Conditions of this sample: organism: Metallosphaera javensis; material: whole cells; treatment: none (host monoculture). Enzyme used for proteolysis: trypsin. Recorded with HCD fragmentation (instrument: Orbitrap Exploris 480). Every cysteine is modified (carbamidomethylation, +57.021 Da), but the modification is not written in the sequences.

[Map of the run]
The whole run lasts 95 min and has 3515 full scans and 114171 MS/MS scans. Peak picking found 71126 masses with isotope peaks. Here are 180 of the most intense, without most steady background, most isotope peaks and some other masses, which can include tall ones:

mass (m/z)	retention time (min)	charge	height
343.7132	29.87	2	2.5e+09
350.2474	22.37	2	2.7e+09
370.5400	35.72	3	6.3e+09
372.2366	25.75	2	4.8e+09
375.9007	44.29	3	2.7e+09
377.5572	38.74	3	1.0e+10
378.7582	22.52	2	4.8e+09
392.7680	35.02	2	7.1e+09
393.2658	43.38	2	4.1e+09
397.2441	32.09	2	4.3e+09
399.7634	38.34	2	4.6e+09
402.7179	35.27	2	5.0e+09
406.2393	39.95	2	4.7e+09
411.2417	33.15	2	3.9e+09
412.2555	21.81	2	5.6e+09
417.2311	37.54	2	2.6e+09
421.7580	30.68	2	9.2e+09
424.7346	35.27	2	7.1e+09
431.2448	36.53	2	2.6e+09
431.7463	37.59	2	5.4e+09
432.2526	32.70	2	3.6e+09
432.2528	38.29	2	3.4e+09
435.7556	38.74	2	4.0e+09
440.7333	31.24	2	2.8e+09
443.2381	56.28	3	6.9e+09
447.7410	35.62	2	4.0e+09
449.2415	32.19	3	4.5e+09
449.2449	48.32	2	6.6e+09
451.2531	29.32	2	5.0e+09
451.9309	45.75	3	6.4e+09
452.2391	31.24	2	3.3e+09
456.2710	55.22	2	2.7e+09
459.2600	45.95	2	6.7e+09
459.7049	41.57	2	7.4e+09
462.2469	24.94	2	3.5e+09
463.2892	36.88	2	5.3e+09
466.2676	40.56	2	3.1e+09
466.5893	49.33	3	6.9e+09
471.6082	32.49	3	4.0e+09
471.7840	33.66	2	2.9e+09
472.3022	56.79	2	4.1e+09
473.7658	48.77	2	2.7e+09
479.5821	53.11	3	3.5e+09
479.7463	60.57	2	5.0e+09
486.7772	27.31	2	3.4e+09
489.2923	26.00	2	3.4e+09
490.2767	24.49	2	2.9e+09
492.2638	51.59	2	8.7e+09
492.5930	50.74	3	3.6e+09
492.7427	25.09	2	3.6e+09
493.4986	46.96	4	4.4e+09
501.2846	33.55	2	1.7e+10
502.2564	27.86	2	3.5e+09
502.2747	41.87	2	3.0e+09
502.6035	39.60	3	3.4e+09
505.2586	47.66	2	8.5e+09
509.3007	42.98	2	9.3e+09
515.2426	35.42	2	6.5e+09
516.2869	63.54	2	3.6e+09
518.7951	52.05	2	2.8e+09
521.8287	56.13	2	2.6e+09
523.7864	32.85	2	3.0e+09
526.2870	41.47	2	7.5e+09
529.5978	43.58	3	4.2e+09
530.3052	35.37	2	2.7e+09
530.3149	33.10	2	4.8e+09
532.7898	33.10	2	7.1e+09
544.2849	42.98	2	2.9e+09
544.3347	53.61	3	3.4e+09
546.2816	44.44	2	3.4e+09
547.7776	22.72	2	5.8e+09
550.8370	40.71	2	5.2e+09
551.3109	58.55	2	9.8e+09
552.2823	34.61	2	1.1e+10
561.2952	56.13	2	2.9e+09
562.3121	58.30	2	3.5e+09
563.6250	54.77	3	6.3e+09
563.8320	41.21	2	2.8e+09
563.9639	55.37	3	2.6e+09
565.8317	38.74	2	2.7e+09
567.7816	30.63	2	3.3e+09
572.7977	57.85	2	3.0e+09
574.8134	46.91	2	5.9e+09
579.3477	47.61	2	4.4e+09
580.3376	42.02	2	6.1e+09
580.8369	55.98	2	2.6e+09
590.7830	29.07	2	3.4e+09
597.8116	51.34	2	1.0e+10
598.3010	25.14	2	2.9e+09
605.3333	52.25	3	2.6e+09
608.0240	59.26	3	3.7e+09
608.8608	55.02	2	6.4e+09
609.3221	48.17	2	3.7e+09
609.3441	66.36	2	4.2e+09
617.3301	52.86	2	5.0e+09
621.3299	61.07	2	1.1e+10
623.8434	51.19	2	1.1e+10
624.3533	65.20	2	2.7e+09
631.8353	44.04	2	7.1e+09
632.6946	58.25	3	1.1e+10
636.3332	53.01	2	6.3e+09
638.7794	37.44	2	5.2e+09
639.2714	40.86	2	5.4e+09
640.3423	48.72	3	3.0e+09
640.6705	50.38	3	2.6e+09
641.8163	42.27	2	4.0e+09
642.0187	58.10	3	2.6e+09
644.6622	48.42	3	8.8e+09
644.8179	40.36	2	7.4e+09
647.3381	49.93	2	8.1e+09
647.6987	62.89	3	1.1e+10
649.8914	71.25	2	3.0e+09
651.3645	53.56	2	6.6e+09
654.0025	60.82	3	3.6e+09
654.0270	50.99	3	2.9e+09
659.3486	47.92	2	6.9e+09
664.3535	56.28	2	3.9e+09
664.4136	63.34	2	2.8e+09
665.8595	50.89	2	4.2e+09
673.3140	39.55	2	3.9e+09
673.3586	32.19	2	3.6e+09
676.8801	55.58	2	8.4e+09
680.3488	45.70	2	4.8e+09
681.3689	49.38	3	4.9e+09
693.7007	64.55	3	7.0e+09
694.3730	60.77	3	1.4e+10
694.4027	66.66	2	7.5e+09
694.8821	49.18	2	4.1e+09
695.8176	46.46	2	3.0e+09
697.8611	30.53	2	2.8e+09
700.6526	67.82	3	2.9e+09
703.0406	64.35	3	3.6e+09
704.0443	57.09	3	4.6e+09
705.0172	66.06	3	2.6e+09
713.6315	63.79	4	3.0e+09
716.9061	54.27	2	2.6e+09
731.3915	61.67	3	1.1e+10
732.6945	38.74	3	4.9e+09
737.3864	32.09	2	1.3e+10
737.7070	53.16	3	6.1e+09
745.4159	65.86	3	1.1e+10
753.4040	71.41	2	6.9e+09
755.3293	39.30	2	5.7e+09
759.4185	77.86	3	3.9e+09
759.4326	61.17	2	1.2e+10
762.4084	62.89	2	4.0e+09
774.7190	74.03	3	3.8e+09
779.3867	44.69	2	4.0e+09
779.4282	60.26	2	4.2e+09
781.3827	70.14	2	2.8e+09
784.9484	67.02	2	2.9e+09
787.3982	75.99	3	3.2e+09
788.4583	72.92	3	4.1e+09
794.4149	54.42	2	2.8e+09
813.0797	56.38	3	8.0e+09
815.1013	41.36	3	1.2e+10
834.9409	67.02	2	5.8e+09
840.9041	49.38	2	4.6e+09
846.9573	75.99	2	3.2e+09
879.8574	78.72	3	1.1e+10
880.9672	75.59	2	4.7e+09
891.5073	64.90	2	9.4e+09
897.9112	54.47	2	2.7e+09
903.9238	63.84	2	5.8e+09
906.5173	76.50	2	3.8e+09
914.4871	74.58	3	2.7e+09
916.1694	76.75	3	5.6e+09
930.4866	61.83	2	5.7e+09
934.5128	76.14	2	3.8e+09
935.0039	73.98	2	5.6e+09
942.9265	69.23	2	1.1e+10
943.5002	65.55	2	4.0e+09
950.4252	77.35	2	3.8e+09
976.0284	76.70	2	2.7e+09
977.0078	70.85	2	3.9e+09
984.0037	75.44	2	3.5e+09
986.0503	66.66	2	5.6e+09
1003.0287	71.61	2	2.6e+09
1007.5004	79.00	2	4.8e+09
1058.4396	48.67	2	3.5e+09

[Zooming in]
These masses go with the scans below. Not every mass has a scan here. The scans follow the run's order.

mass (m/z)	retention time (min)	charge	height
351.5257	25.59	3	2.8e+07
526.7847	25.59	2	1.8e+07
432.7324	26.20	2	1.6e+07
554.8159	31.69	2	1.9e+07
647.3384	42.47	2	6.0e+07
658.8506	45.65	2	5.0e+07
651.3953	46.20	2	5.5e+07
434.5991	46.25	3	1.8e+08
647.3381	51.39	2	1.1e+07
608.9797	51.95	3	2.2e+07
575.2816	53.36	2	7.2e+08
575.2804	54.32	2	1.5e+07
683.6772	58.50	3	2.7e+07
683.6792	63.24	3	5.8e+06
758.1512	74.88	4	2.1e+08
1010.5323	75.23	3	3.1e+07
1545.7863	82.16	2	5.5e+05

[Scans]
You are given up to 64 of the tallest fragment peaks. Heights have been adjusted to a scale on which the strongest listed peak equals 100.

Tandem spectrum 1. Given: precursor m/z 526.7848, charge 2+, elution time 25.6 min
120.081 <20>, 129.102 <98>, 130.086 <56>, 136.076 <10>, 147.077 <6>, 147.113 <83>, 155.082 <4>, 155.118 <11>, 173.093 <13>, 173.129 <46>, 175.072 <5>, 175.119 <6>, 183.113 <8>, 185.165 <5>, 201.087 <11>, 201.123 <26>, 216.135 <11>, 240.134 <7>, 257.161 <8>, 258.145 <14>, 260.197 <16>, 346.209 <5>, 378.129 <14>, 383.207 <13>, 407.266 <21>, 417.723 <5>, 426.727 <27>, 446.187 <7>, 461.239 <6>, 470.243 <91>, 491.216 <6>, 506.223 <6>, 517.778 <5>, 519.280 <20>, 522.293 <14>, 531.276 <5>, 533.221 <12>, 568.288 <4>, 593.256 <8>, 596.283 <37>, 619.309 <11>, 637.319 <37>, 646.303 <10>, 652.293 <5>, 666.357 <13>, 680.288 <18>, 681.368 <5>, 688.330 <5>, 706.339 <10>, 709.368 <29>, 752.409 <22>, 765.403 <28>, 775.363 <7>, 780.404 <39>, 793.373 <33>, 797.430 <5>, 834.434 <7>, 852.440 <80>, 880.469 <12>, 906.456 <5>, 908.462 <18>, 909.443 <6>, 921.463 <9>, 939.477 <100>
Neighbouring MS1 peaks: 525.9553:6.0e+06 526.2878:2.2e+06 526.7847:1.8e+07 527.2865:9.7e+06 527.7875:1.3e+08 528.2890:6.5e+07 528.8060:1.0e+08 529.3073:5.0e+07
Shortlist:
- ISSKDDFLK - 99%
Matched peaks: 120.081 (F immonium), 129.102 (y1-H2O), 130.086 (y1-NH3), 147.077 (int(SS-CO)), 147.113 (y1), 173.129 (a2), 175.072 (int(SS)), 183.113 (b2-H2O), 201.123 (b2), 216.135 (int(SK)), 260.197 (y2), 378.129 (int(DDF)), 383.207 (y6 2+), 407.266 (y3), 417.723 (y7-H2O 2+), 426.727 (y7 2+), 446.187 (int(SKDD)), 461.239 (y8-H2O 2+), 470.243 (y8 2+), 491.216 (int(DDFL)), 506.223 (int(KDDF)), 517.778 (p-H2O 2+), 522.293 (y4), 531.276 (b5), 619.309 (y5-H2O), 637.319 (y5), 646.303 (b6), 775.363 (b7-H2O), 793.373 (b7), 834.434 (y7-H2O), 852.440 (y7), 906.456 (b8), 921.463 (y8-H2O), 939.477 (y8)

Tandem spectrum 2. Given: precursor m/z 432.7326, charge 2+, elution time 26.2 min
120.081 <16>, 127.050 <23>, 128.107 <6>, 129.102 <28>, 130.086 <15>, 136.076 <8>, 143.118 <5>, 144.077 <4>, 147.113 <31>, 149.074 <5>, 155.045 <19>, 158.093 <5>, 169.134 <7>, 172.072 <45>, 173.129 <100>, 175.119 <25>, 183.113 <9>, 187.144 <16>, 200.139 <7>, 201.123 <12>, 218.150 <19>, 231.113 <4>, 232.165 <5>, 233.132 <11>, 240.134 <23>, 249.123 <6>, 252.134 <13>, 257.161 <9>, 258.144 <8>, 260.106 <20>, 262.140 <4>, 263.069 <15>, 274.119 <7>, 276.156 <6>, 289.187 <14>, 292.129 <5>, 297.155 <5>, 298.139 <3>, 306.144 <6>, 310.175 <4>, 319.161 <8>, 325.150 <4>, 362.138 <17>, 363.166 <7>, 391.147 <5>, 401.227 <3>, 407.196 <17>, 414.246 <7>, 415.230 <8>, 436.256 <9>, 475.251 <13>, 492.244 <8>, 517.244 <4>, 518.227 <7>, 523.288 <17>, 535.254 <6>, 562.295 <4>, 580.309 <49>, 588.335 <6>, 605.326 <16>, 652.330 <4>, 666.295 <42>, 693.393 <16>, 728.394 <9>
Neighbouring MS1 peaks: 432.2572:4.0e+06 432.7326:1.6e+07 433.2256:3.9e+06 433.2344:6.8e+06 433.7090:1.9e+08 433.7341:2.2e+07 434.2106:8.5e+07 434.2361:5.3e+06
Shortlist:
- GNLGSFAAK - 99%
Matched peaks: 120.081 (F immonium), 129.102 (y1-H2O), 130.086 (y1-NH3), 144.077 (a2), 147.113 (y1), 155.045 (b2-NH3), 172.072 (b2), 200.139 (y2-H2O), 201.123 (y2-NH3), 218.150 (y2), 240.134 (int(LGS-H2O)), 257.161 (a3), 258.144 (int(LGS)), 274.119 (int(GSF-H2O)), 289.187 (y3), 292.129 (int(GSF)), 306.144 (int(SFA)), 325.150 (b4-NH3), 363.166 (int(GSFA)), 436.256 (y4), 523.288 (y5), 562.295 (y6-H2O), 580.309 (y6), 693.393 (y7)

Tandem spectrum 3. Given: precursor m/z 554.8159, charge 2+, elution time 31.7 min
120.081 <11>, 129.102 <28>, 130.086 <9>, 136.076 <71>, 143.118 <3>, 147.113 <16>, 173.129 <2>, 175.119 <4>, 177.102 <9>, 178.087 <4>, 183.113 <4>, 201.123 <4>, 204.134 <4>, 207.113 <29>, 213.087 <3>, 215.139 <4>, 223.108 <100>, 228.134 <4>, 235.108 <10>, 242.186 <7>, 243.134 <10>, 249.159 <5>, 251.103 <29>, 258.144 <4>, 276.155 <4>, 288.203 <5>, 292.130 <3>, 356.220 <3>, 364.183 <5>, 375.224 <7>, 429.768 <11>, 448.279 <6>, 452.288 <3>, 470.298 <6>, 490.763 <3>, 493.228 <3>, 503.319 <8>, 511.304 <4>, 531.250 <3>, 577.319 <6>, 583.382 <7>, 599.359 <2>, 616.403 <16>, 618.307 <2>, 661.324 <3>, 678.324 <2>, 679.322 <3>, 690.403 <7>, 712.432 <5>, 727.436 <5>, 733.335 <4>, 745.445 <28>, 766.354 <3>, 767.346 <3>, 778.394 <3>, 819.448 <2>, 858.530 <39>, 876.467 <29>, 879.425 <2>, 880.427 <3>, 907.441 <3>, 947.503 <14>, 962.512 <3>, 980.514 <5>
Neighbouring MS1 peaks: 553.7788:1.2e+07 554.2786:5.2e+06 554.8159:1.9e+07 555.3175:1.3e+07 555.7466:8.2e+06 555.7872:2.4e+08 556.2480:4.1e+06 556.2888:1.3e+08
Shortlist:
- SYLELKVEK - 99%
Matched peaks: 129.102 (y1-H2O), 130.086 (y1-NH3), 136.076 (Y immonium), 147.113 (y1), 215.139 (int(LE-CO)), 223.108 (a2), 242.186 (int(LK)), 243.134 (int(LE)), 251.103 (b2), 258.144 (y2-H2O), 276.155 (y2), 356.220 (int(LEL)), 364.183 (b3), 375.224 (y3), 429.768 (y7 2+), 470.298 (int(ELKV)), 493.228 (b4), 503.319 (y4), 511.304 (y8 2+), 616.403 (y5), 727.436 (y6-H2O), 745.445 (y6), 858.530 (y7), 962.512 (b8)

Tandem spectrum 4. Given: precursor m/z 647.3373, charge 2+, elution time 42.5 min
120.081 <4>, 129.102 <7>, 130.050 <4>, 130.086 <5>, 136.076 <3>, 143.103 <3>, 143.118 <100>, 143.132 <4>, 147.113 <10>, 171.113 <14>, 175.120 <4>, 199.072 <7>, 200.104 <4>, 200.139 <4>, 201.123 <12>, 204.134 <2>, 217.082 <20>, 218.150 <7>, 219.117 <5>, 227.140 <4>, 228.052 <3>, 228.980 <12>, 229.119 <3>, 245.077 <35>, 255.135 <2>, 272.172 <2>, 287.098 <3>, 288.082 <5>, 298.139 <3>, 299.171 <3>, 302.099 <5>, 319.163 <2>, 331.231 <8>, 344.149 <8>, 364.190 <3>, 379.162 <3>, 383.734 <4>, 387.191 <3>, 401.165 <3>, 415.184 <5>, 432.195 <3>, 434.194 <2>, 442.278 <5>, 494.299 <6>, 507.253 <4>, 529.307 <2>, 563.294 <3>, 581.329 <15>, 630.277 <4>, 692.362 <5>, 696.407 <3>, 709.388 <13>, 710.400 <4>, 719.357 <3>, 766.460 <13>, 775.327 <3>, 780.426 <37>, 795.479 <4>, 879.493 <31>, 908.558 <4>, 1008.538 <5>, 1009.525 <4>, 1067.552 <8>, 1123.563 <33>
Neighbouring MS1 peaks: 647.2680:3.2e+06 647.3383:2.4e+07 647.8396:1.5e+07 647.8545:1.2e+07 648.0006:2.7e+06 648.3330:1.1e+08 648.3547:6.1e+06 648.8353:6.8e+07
Shortlist:
- GIDEVAQSYLAK - 99%
Matched peaks: 129.102 (y1-H2O), 130.086 (y1-NH3), 136.076 (Y immonium), 143.118 (a2), 147.113 (y1), 171.113 (b2), 200.104 (int(AQ)), 200.139 (y2-H2O), 201.123 (y2-NH3), 217.082 (int(DE-CO)), 218.150 (y2), 229.119 (int(ID)), 245.077 (int(DE)), 299.171 (int(VAQ)), 331.231 (y3), 364.190 (int(SYL)), 379.162 (int(QSY)), 415.184 (b4), 494.299 (y4), 581.329 (y5), 692.362 (y6-NH3), 709.388 (y6), 780.426 (y7), 879.493 (y8), 1008.538 (y9), 1123.563 (y10)

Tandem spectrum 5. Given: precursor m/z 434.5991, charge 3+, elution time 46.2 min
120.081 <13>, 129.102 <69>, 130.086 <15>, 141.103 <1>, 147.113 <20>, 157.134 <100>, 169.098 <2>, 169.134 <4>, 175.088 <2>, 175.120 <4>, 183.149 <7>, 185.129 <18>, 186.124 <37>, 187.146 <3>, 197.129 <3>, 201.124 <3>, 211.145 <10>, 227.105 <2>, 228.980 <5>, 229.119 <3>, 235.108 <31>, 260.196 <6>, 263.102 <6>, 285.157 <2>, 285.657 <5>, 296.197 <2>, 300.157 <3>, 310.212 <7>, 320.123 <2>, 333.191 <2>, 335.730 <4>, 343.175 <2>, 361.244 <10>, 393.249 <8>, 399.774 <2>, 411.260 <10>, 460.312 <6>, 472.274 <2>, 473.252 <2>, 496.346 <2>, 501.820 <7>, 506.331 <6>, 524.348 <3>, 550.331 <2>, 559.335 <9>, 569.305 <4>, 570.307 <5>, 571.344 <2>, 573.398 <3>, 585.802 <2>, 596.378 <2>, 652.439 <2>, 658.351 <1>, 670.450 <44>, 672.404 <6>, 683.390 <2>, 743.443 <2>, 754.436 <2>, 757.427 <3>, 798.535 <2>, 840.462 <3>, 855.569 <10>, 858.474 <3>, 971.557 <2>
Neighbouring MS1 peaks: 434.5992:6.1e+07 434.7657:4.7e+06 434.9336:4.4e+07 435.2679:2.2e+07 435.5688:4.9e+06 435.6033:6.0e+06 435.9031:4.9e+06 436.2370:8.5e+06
Shortlist:
- AIDFGKPIITVK - 99%
Matched peaks: 120.081 (F immonium), 129.102 (y1-H2O), 130.086 (y1-NH3), 147.113 (y1), 157.134 (a2), 183.149 (int(PI-CO)), 185.129 (b2), 186.124 (int(GK)), 201.124 (int(TV)), 211.145 (int(PI)), 229.119 (int(ID)), 235.108 (int(DF-CO)), 263.102 (int(DF)), 300.157 (b3), 320.123 (int(DFG)), 333.191 (int(FGK)), 335.730 (y6 2+), 399.774 (y7 2+), 460.312 (y4), 501.820 (y9 2+), 524.348 (int(PIITV)), 550.331 (y10-H2O 2+), 559.335 (y10 2+), 573.398 (y5), 652.439 (y6-H2O), 670.450 (y6), 798.535 (y7), 855.569 (y8)

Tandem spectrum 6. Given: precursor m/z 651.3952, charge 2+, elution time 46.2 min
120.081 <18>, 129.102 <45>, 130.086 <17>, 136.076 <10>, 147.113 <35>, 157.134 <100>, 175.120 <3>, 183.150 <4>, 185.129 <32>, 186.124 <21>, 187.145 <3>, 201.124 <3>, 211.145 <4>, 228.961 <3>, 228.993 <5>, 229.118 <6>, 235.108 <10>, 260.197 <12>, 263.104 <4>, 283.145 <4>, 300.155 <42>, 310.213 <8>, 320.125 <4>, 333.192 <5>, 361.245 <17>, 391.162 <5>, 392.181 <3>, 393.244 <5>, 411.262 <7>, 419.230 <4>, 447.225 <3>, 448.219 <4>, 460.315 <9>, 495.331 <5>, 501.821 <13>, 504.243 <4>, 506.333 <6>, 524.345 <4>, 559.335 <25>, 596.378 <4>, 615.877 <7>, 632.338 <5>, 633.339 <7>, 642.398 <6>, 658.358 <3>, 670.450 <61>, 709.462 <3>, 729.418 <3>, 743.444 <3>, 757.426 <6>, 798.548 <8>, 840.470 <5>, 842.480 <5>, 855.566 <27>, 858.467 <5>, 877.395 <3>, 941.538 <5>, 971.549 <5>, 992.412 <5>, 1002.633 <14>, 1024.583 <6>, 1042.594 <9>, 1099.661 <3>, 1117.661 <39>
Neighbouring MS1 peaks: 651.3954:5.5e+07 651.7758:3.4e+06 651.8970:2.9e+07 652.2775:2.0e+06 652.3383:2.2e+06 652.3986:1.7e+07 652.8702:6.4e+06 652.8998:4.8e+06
Same neutral mass as scan 5, at another charge and at about the same time. Shared peaks include scan 5's b3, y1, y4, y6, y7, y8, y9 2+ and y10 2+.
Shortlist:
- AIDFGKPIITVK - 99%
Matched peaks: 120.081 (F immonium), 129.102 (y1-H2O), 130.086 (y1-NH3), 147.113 (y1), 157.134 (a2), 183.150 (int(PI-CO)), 185.129 (b2), 186.124 (int(GK)), 201.124 (int(TV)), 211.145 (int(PI)), 229.118 (int(ID)), 235.108 (int(DF-CO)), 263.104 (int(DF)), 300.155 (b3), 320.125 (int(DFG)), 333.192 (int(FGK)), 419.230 (a4), 447.225 (b4), 448.219 (int(DFGK)), 460.315 (y4), 501.821 (y9 2+), 504.243 (b5), 524.345 (int(PIITV)), 559.335 (y10 2+), 615.877 (y11 2+), 632.338 (b6), 670.450 (y6), 798.548 (y7), 842.480 (b8), 855.566 (y8), 1002.633 (y9), 1099.661 (y10-H2O), 1117.661 (y10)

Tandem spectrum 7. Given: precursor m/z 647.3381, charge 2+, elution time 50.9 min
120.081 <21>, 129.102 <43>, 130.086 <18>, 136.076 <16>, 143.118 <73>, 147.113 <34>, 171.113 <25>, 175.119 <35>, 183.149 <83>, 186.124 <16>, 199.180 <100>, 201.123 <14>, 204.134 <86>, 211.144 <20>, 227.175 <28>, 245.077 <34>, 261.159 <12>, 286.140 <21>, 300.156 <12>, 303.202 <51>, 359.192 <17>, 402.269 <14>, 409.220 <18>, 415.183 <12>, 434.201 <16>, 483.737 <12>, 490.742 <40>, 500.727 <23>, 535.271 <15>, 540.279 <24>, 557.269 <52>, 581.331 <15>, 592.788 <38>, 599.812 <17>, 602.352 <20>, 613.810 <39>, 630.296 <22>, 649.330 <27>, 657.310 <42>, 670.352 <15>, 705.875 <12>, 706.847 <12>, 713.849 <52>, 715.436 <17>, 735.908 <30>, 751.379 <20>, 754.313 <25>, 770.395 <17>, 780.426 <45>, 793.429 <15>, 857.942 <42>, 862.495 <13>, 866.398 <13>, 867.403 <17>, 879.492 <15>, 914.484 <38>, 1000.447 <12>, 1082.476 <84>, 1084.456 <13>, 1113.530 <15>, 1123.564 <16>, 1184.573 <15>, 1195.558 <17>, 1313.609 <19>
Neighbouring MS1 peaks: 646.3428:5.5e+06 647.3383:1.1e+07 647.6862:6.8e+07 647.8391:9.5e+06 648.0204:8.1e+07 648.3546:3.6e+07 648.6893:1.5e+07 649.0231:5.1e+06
The same precursor as scan 4, but 8 min later. Recurring here: that scan's b2, b4, y1, y5, y7, y8 and y10.
Shortlist:
- GIDEVAQSYLAK - 99%
Matched peaks: 129.102 (y1-H2O), 130.086 (y1-NH3), 136.076 (Y immonium), 143.118 (a2), 147.113 (y1), 171.113 (b2), 201.123 (y2-NH3), 286.140 (b3), 415.183 (b4), 581.331 (y5), 780.426 (y7), 879.492 (y8), 1123.564 (y10)
Likely co-fragmented peptide: ILEDTRHDVFLAEVVGK, 3+, precursor 647.69. Ions: 204.134 (y2), 227.175 (b2), 303.202 (y3), 402.269 (y4), 602.352 (y6), 715.436 (y7)

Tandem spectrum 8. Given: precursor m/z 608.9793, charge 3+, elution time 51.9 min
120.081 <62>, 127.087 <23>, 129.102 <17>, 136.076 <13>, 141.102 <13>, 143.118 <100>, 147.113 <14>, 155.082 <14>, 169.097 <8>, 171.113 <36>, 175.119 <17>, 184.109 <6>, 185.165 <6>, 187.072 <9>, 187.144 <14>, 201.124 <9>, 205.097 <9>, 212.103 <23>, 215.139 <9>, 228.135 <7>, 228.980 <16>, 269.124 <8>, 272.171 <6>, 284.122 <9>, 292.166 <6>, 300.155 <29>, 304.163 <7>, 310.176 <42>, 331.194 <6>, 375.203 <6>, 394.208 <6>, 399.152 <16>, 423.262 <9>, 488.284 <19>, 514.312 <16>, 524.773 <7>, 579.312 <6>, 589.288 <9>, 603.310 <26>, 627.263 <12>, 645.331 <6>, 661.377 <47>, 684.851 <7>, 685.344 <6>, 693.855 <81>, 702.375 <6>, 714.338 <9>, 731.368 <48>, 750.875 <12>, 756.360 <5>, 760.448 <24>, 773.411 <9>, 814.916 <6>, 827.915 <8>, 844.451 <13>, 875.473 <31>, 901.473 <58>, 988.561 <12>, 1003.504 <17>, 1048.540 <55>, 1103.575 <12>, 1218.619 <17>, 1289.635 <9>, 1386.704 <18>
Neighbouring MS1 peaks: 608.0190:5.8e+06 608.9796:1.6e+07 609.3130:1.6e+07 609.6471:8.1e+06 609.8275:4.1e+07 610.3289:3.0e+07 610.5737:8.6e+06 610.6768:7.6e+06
Shortlist:
- GLGPNPADDLDVFNRPK - 99%
Matched peaks: 120.081 (F immonium), 127.087 (int(GP-CO)), 129.102 (y1-H2O), 141.102 (int(PA-CO)), 143.118 (a2), 147.113 (y1), 155.082 (int(GP)), 169.097 (int(PA)), 171.113 (b2), 184.109 (int(PN-CO)), 187.072 (int(AD)), 212.103 (int(PN)), 228.135 (b3), 269.124 (int(GPN)), 331.194 (y5 2+), 399.152 (int(PADD)), 514.312 (y4), 603.310 (p-NH3 3+), 627.263 (int(PADDLD)), 645.331 (y11 2+), 661.377 (y5), 684.851 (y12-H2O 2+), 685.344 (y12-NH3 2+), 693.855 (y12 2+), 750.875 (y13 2+), 760.448 (y6), 827.915 (y15 2+), 875.473 (y7), 988.561 (y8), 1103.575 (y9), 1218.619 (y10), 1289.635 (y11), 1386.704 (y12)

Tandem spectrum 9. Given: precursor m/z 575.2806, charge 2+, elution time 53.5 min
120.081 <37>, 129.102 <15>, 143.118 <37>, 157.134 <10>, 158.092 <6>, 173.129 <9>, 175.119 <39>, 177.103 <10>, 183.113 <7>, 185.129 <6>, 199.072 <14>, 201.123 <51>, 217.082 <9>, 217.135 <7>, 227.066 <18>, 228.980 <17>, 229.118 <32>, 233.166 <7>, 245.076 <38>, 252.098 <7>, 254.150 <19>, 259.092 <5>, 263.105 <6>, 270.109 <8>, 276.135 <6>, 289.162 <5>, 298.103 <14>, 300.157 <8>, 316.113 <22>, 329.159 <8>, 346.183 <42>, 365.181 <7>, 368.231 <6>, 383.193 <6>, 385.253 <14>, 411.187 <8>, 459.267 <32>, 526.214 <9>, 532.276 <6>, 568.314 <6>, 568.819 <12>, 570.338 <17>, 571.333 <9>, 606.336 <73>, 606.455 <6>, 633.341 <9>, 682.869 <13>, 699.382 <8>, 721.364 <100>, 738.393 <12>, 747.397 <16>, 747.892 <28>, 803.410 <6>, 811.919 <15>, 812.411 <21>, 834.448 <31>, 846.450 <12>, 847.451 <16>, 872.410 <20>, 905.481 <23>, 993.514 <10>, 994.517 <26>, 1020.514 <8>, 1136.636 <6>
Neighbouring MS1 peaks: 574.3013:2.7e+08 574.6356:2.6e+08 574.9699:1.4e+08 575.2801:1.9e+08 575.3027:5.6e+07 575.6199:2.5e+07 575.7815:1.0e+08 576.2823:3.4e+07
Shortlist:
- EDALDFIGNR - 99%
Matched peaks: 120.081 (F immonium), 157.134 (int(AL-CO)), 158.092 (y1-NH3), 175.119 (y1), 185.129 (int(AL)), 201.123 (int(LD-CO)), 217.082 (a2), 227.066 (b2-H2O), 229.118 (int(LD)), 245.076 (b2), 263.105 (int(DF)), 289.162 (y2), 298.103 (b3-H2O), 300.157 (int(DAL)), 316.113 (b3), 329.159 (y3-NH3), 346.183 (y3), 411.187 (b4-H2O), 459.267 (y4), 526.214 (b5-H2O), 606.336 (y5), 721.364 (y6), 834.448 (y7), 905.481 (y8), 1020.514 (y9)

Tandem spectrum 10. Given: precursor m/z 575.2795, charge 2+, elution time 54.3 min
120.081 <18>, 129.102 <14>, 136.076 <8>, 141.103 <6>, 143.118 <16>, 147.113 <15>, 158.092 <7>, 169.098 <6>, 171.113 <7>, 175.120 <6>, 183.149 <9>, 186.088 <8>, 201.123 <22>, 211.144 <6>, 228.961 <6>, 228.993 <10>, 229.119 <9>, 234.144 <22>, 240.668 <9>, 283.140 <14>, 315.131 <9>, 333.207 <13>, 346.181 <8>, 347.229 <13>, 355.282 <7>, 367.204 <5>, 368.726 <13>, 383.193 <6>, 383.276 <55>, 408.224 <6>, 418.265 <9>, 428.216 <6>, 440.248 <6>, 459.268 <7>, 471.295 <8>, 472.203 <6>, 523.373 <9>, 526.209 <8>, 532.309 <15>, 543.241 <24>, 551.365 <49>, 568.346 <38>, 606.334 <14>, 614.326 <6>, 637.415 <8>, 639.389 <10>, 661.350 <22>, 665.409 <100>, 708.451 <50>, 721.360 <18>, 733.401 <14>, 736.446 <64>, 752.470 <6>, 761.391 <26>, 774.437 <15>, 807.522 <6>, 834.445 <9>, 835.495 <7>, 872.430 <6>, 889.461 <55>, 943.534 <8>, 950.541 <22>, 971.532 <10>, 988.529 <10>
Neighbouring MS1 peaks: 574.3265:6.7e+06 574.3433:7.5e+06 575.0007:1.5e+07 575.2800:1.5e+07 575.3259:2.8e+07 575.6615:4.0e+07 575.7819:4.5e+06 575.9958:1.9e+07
The same precursor as scan 9. Shared peaks include that scan's y1, y3, y4, y5, y6 and y7.
Shortlist:
- EDALDFIGNR - 90%
Matched peaks: 120.081 (F immonium), 158.092 (y1-NH3), 175.120 (y1), 346.181 (y3), 459.268 (y4), 526.209 (b5-H2O), 606.334 (y5), 721.360 (y6), 834.445 (y7)
Likely co-fragmented peptide: RLLPANAVDLENALSK, 3+, precursor 575.33. Ions: 147.113 (y1), 234.144 (y2), 347.229 (y3), 383.276 (b3), 418.265 (y4), 532.309 (y5), 551.365 (b5), 661.350 (y6), 665.409 (b6), 736.446 (b7), 774.437 (y7), 889.461 (y8), 950.541 (b9), 988.529 (y9)

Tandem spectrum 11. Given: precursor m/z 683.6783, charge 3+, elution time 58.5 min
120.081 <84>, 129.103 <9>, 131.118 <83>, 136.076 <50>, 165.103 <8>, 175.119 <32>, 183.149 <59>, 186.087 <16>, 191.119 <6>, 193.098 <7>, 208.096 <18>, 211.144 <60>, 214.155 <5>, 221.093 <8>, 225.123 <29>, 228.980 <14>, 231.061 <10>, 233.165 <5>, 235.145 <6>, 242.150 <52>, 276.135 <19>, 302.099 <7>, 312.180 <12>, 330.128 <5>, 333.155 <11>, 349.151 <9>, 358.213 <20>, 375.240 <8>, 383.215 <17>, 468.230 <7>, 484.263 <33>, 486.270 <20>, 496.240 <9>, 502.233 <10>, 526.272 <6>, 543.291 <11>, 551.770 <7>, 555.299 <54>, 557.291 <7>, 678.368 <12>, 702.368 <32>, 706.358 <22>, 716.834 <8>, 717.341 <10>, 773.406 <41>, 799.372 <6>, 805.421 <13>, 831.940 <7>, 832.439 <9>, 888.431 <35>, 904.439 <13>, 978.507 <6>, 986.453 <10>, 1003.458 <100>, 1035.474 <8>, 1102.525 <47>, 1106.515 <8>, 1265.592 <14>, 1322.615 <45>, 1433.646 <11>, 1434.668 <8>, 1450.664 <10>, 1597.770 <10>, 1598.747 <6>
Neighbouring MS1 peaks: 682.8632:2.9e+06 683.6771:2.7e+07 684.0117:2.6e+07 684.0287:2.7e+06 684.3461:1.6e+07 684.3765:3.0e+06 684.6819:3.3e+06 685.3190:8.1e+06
Shortlist:
- LQPLFQGYVN[+0.9840]DAFATAHR - 99%
Matched peaks: 120.081 (F immonium), 136.076 (Y immonium), 175.119 (y1), 183.149 (int(PL-CO)), 186.087 (int(QG)), 193.098 (int(GY-CO)), 211.144 (int(PL)), 214.155 (a2), 221.093 (int(GY)), 225.123 (b2-NH3), 231.061 (int(N[+0.9840]D)), 242.150 (b2), 276.135 (int(FQ)), 302.099 (int(N[+0.9840]DA)), 312.180 (y2), 330.128 (int(VN[+0.9840]D)), 333.155 (int(FQG)), 349.151 (int(QGY)), 358.213 (int(PLF)), 383.215 (y3), 484.263 (y4), 486.270 (int(QPLF)), 502.233 (y9 2+), 543.291 (int(PLFQG)), 551.770 (y10 2+), 555.299 (y5), 702.368 (y6), 706.358 (int(PLFQGY)), 716.834 (y13-H2O 2+), 717.341 (y13-H2O 2+ M+1), 773.406 (y7), 799.372 (y14 2+), 888.431 (y8), 904.439 (y16 2+), 1003.458 (y9), 1102.525 (y10), 1265.592 (y11), 1322.615 (y12), 1433.646 (y13-NH3), 1450.664 (y13)

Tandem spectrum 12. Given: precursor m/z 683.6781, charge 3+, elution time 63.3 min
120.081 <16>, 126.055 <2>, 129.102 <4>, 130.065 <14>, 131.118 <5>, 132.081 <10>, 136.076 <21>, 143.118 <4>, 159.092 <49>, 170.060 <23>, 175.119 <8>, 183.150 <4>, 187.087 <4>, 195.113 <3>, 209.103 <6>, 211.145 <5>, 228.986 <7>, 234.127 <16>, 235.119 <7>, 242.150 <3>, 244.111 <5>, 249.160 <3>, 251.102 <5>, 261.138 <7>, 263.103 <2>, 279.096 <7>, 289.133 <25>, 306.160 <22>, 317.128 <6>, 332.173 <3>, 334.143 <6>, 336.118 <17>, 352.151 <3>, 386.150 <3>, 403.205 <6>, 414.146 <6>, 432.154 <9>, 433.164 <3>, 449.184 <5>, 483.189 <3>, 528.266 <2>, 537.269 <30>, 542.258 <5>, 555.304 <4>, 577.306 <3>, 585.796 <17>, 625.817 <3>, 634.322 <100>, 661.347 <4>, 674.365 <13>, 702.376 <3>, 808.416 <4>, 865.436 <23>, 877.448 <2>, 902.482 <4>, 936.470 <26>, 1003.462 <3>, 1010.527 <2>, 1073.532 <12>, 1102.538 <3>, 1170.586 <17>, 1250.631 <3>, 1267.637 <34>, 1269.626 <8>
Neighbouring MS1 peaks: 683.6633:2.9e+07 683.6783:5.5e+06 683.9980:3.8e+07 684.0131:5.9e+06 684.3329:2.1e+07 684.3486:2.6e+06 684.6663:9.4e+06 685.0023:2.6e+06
The same precursor as scan 11, but 5 min later. The peaks in common include that scan's b2, y1, y5, y6, y9 and y10.
Shortlist:
- LQPLFQGYVN[+0.9840]DAFATAHR - 50%
- something else - 50%
Matched peaks: 120.081 (F immonium), 136.076 (Y immonium), 175.119 (y1), 234.127 (y4-NH3 2+), 242.150 (b2), 555.304 (y5), 702.376 (y6), 1003.462 (y9), 1102.538 (y10)

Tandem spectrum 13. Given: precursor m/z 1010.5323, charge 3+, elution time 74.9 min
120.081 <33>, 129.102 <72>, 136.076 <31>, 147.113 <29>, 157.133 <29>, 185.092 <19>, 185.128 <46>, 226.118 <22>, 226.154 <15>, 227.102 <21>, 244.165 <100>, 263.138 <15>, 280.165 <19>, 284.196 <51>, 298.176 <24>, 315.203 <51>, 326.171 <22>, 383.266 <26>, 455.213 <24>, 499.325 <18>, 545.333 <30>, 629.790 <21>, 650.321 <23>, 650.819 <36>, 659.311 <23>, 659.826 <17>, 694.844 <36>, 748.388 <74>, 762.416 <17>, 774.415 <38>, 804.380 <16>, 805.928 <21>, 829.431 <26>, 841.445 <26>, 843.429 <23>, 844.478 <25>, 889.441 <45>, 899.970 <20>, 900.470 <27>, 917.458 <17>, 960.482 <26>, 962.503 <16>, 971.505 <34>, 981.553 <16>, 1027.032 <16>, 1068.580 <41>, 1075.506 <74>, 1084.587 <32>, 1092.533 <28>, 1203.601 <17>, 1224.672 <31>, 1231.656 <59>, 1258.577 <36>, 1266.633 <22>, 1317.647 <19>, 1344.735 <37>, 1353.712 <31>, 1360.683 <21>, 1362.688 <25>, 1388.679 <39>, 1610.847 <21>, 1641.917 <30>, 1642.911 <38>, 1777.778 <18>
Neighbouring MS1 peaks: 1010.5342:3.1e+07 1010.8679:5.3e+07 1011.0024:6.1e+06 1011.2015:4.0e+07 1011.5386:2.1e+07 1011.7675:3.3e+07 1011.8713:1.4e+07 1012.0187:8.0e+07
Shortlist:
- LREIFDDADKNAPSIIFIDEIDAIAPK - 99%
Matched peaks: 120.081 (F immonium), 129.102 (y1-H2O), 147.113 (y1), 157.133 (int(AI-CO)), 185.092 (int(PS)), 185.128 (int(AI)), 226.154 (y2-H2O), 244.165 (y2), 298.176 (y3-NH3), 315.203 (y3), 499.325 (y5), 650.321 (b11-H2O 2+), 650.819 (b11-NH3 2+), 694.844 (b12 2+), 774.415 (b6), 843.429 (b15 2+), 889.441 (b7), 899.970 (b16 2+), 900.470 (b16 2+ M+1), 960.482 (b8), 971.505 (y9), 1075.506 (b9), 1084.587 (y10), 1203.601 (b10), 1231.656 (y11), 1317.647 (b11), 1344.735 (y12), 1360.683 (a12), 1388.679 (b12), 1641.917 (y15), 1642.911 (y15 M+1)

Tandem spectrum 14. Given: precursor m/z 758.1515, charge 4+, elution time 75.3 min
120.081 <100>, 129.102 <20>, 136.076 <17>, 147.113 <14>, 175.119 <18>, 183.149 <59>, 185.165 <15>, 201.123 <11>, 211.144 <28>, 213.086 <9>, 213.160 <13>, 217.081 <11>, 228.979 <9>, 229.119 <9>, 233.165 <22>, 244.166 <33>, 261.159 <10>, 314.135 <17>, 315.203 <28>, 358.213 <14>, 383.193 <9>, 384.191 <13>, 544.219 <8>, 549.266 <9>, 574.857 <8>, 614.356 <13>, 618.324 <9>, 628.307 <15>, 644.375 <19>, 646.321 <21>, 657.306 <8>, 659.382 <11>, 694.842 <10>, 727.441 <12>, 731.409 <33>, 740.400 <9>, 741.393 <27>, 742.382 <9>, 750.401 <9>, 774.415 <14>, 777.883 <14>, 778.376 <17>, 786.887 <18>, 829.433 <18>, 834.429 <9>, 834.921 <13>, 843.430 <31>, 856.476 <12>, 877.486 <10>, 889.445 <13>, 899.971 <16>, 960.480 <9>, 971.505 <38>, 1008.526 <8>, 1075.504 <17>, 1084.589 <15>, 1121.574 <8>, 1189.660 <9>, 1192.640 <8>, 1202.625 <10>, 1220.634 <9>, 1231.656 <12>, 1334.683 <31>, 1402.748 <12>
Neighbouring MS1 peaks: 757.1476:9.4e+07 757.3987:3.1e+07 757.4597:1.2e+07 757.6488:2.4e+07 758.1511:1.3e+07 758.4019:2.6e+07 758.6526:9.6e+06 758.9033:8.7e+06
Same neutral mass as scan 13, at another charge and at about the same time. The peaks in common include that scan's b15 2+, b16 2+, y1, y2, y3, y9, y10 and y11.
Shortlist:
- LREIFDDADKNAPSIIFIDEIDAIAPK - 99%
Matched peaks: 120.081 (F immonium), 129.102 (y1-H2O), 147.113 (y1), 201.123 (int(SI)), 229.119 (int(ID)), 233.165 (int(IF-CO)), 244.166 (y2), 261.159 (int(IF)), 315.203 (y3), 614.356 (y6), 659.382 (b5), 694.842 (b12 2+), 727.441 (y7), 774.415 (b6), 777.883 (b14-H2O 2+), 778.376 (b14-NH3 2+), 786.887 (b14 2+), 834.429 (b15-H2O 2+), 834.921 (b15-NH3 2+), 843.430 (b15 2+), 856.476 (y8), 889.445 (b7), 899.971 (b16 2+), 960.480 (b8), 971.505 (y9), 1075.504 (b9), 1084.589 (y10), 1231.656 (y11)

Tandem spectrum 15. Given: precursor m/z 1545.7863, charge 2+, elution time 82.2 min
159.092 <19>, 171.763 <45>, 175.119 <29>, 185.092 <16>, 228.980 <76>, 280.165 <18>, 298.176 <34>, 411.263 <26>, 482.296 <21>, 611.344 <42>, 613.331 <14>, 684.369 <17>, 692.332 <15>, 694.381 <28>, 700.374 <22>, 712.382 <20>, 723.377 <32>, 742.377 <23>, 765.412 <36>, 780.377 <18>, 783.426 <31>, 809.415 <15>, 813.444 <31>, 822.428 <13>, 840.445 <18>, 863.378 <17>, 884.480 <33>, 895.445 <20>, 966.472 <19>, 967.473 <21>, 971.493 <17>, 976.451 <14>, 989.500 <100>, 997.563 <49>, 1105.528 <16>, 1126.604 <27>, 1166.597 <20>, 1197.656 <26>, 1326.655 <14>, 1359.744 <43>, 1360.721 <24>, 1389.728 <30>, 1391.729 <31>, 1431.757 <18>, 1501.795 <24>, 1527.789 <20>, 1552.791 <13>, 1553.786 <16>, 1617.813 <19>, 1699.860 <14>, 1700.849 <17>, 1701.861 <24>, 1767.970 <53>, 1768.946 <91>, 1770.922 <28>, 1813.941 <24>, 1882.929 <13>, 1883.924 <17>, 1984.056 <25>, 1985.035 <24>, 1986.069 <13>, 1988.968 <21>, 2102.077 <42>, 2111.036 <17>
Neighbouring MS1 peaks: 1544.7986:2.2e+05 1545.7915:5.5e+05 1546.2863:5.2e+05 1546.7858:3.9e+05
Shortlist:
- TVGGKEQLAIEAYADALEEIPSILAETAGM - 90%
Matched peaks: 280.165 (int(IPS-H2O)), 298.176 (int(IPS)), 411.263 (int(IPSI)), 482.296 (int(PSILA)), 611.344 (int(PSILAE)), 692.332 (y7), 700.374 (b7), 809.415 (b16 2+), 813.444 (b8), 884.480 (b9), 971.493 (y10-H2O), 989.500 (y10), 997.563 (b10), 1126.604 (b11), 1197.656 (b12), 1360.721 (b13), 1431.757 (b14), 1617.813 (b16), 1988.968 (b19), 2102.077 (b20)

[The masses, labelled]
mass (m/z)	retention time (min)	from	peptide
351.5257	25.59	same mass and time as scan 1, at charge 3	ISSKDDFLK
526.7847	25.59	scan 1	ISSKDDFLK
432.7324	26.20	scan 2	GNLGSFAAK
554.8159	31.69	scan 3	SYLELKVEK
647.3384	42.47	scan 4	GIDEVAQSYLAK
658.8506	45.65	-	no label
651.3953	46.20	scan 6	AIDFGKPIITVK
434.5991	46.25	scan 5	AIDFGKPIITVK
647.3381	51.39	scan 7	GIDEVAQSYLAK
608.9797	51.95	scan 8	GLGPNPADDLDVFNRPK
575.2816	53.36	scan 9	EDALDFIGNR
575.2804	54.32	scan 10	EDALDFIGNR
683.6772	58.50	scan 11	LQPLFQGYVN[+0.9840]DAFATAHR
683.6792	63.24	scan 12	LQPLFQGYVN[+0.9840]DAFATAHR (uncertain)
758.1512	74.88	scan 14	LREIFDDADKNAPSIIFIDEIDAIAPK
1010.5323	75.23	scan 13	LREIFDDADKNAPSIIFIDEIDAIAPK
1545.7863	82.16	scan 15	TVGGKEQLAIEAYADALEEIPSILAETAGM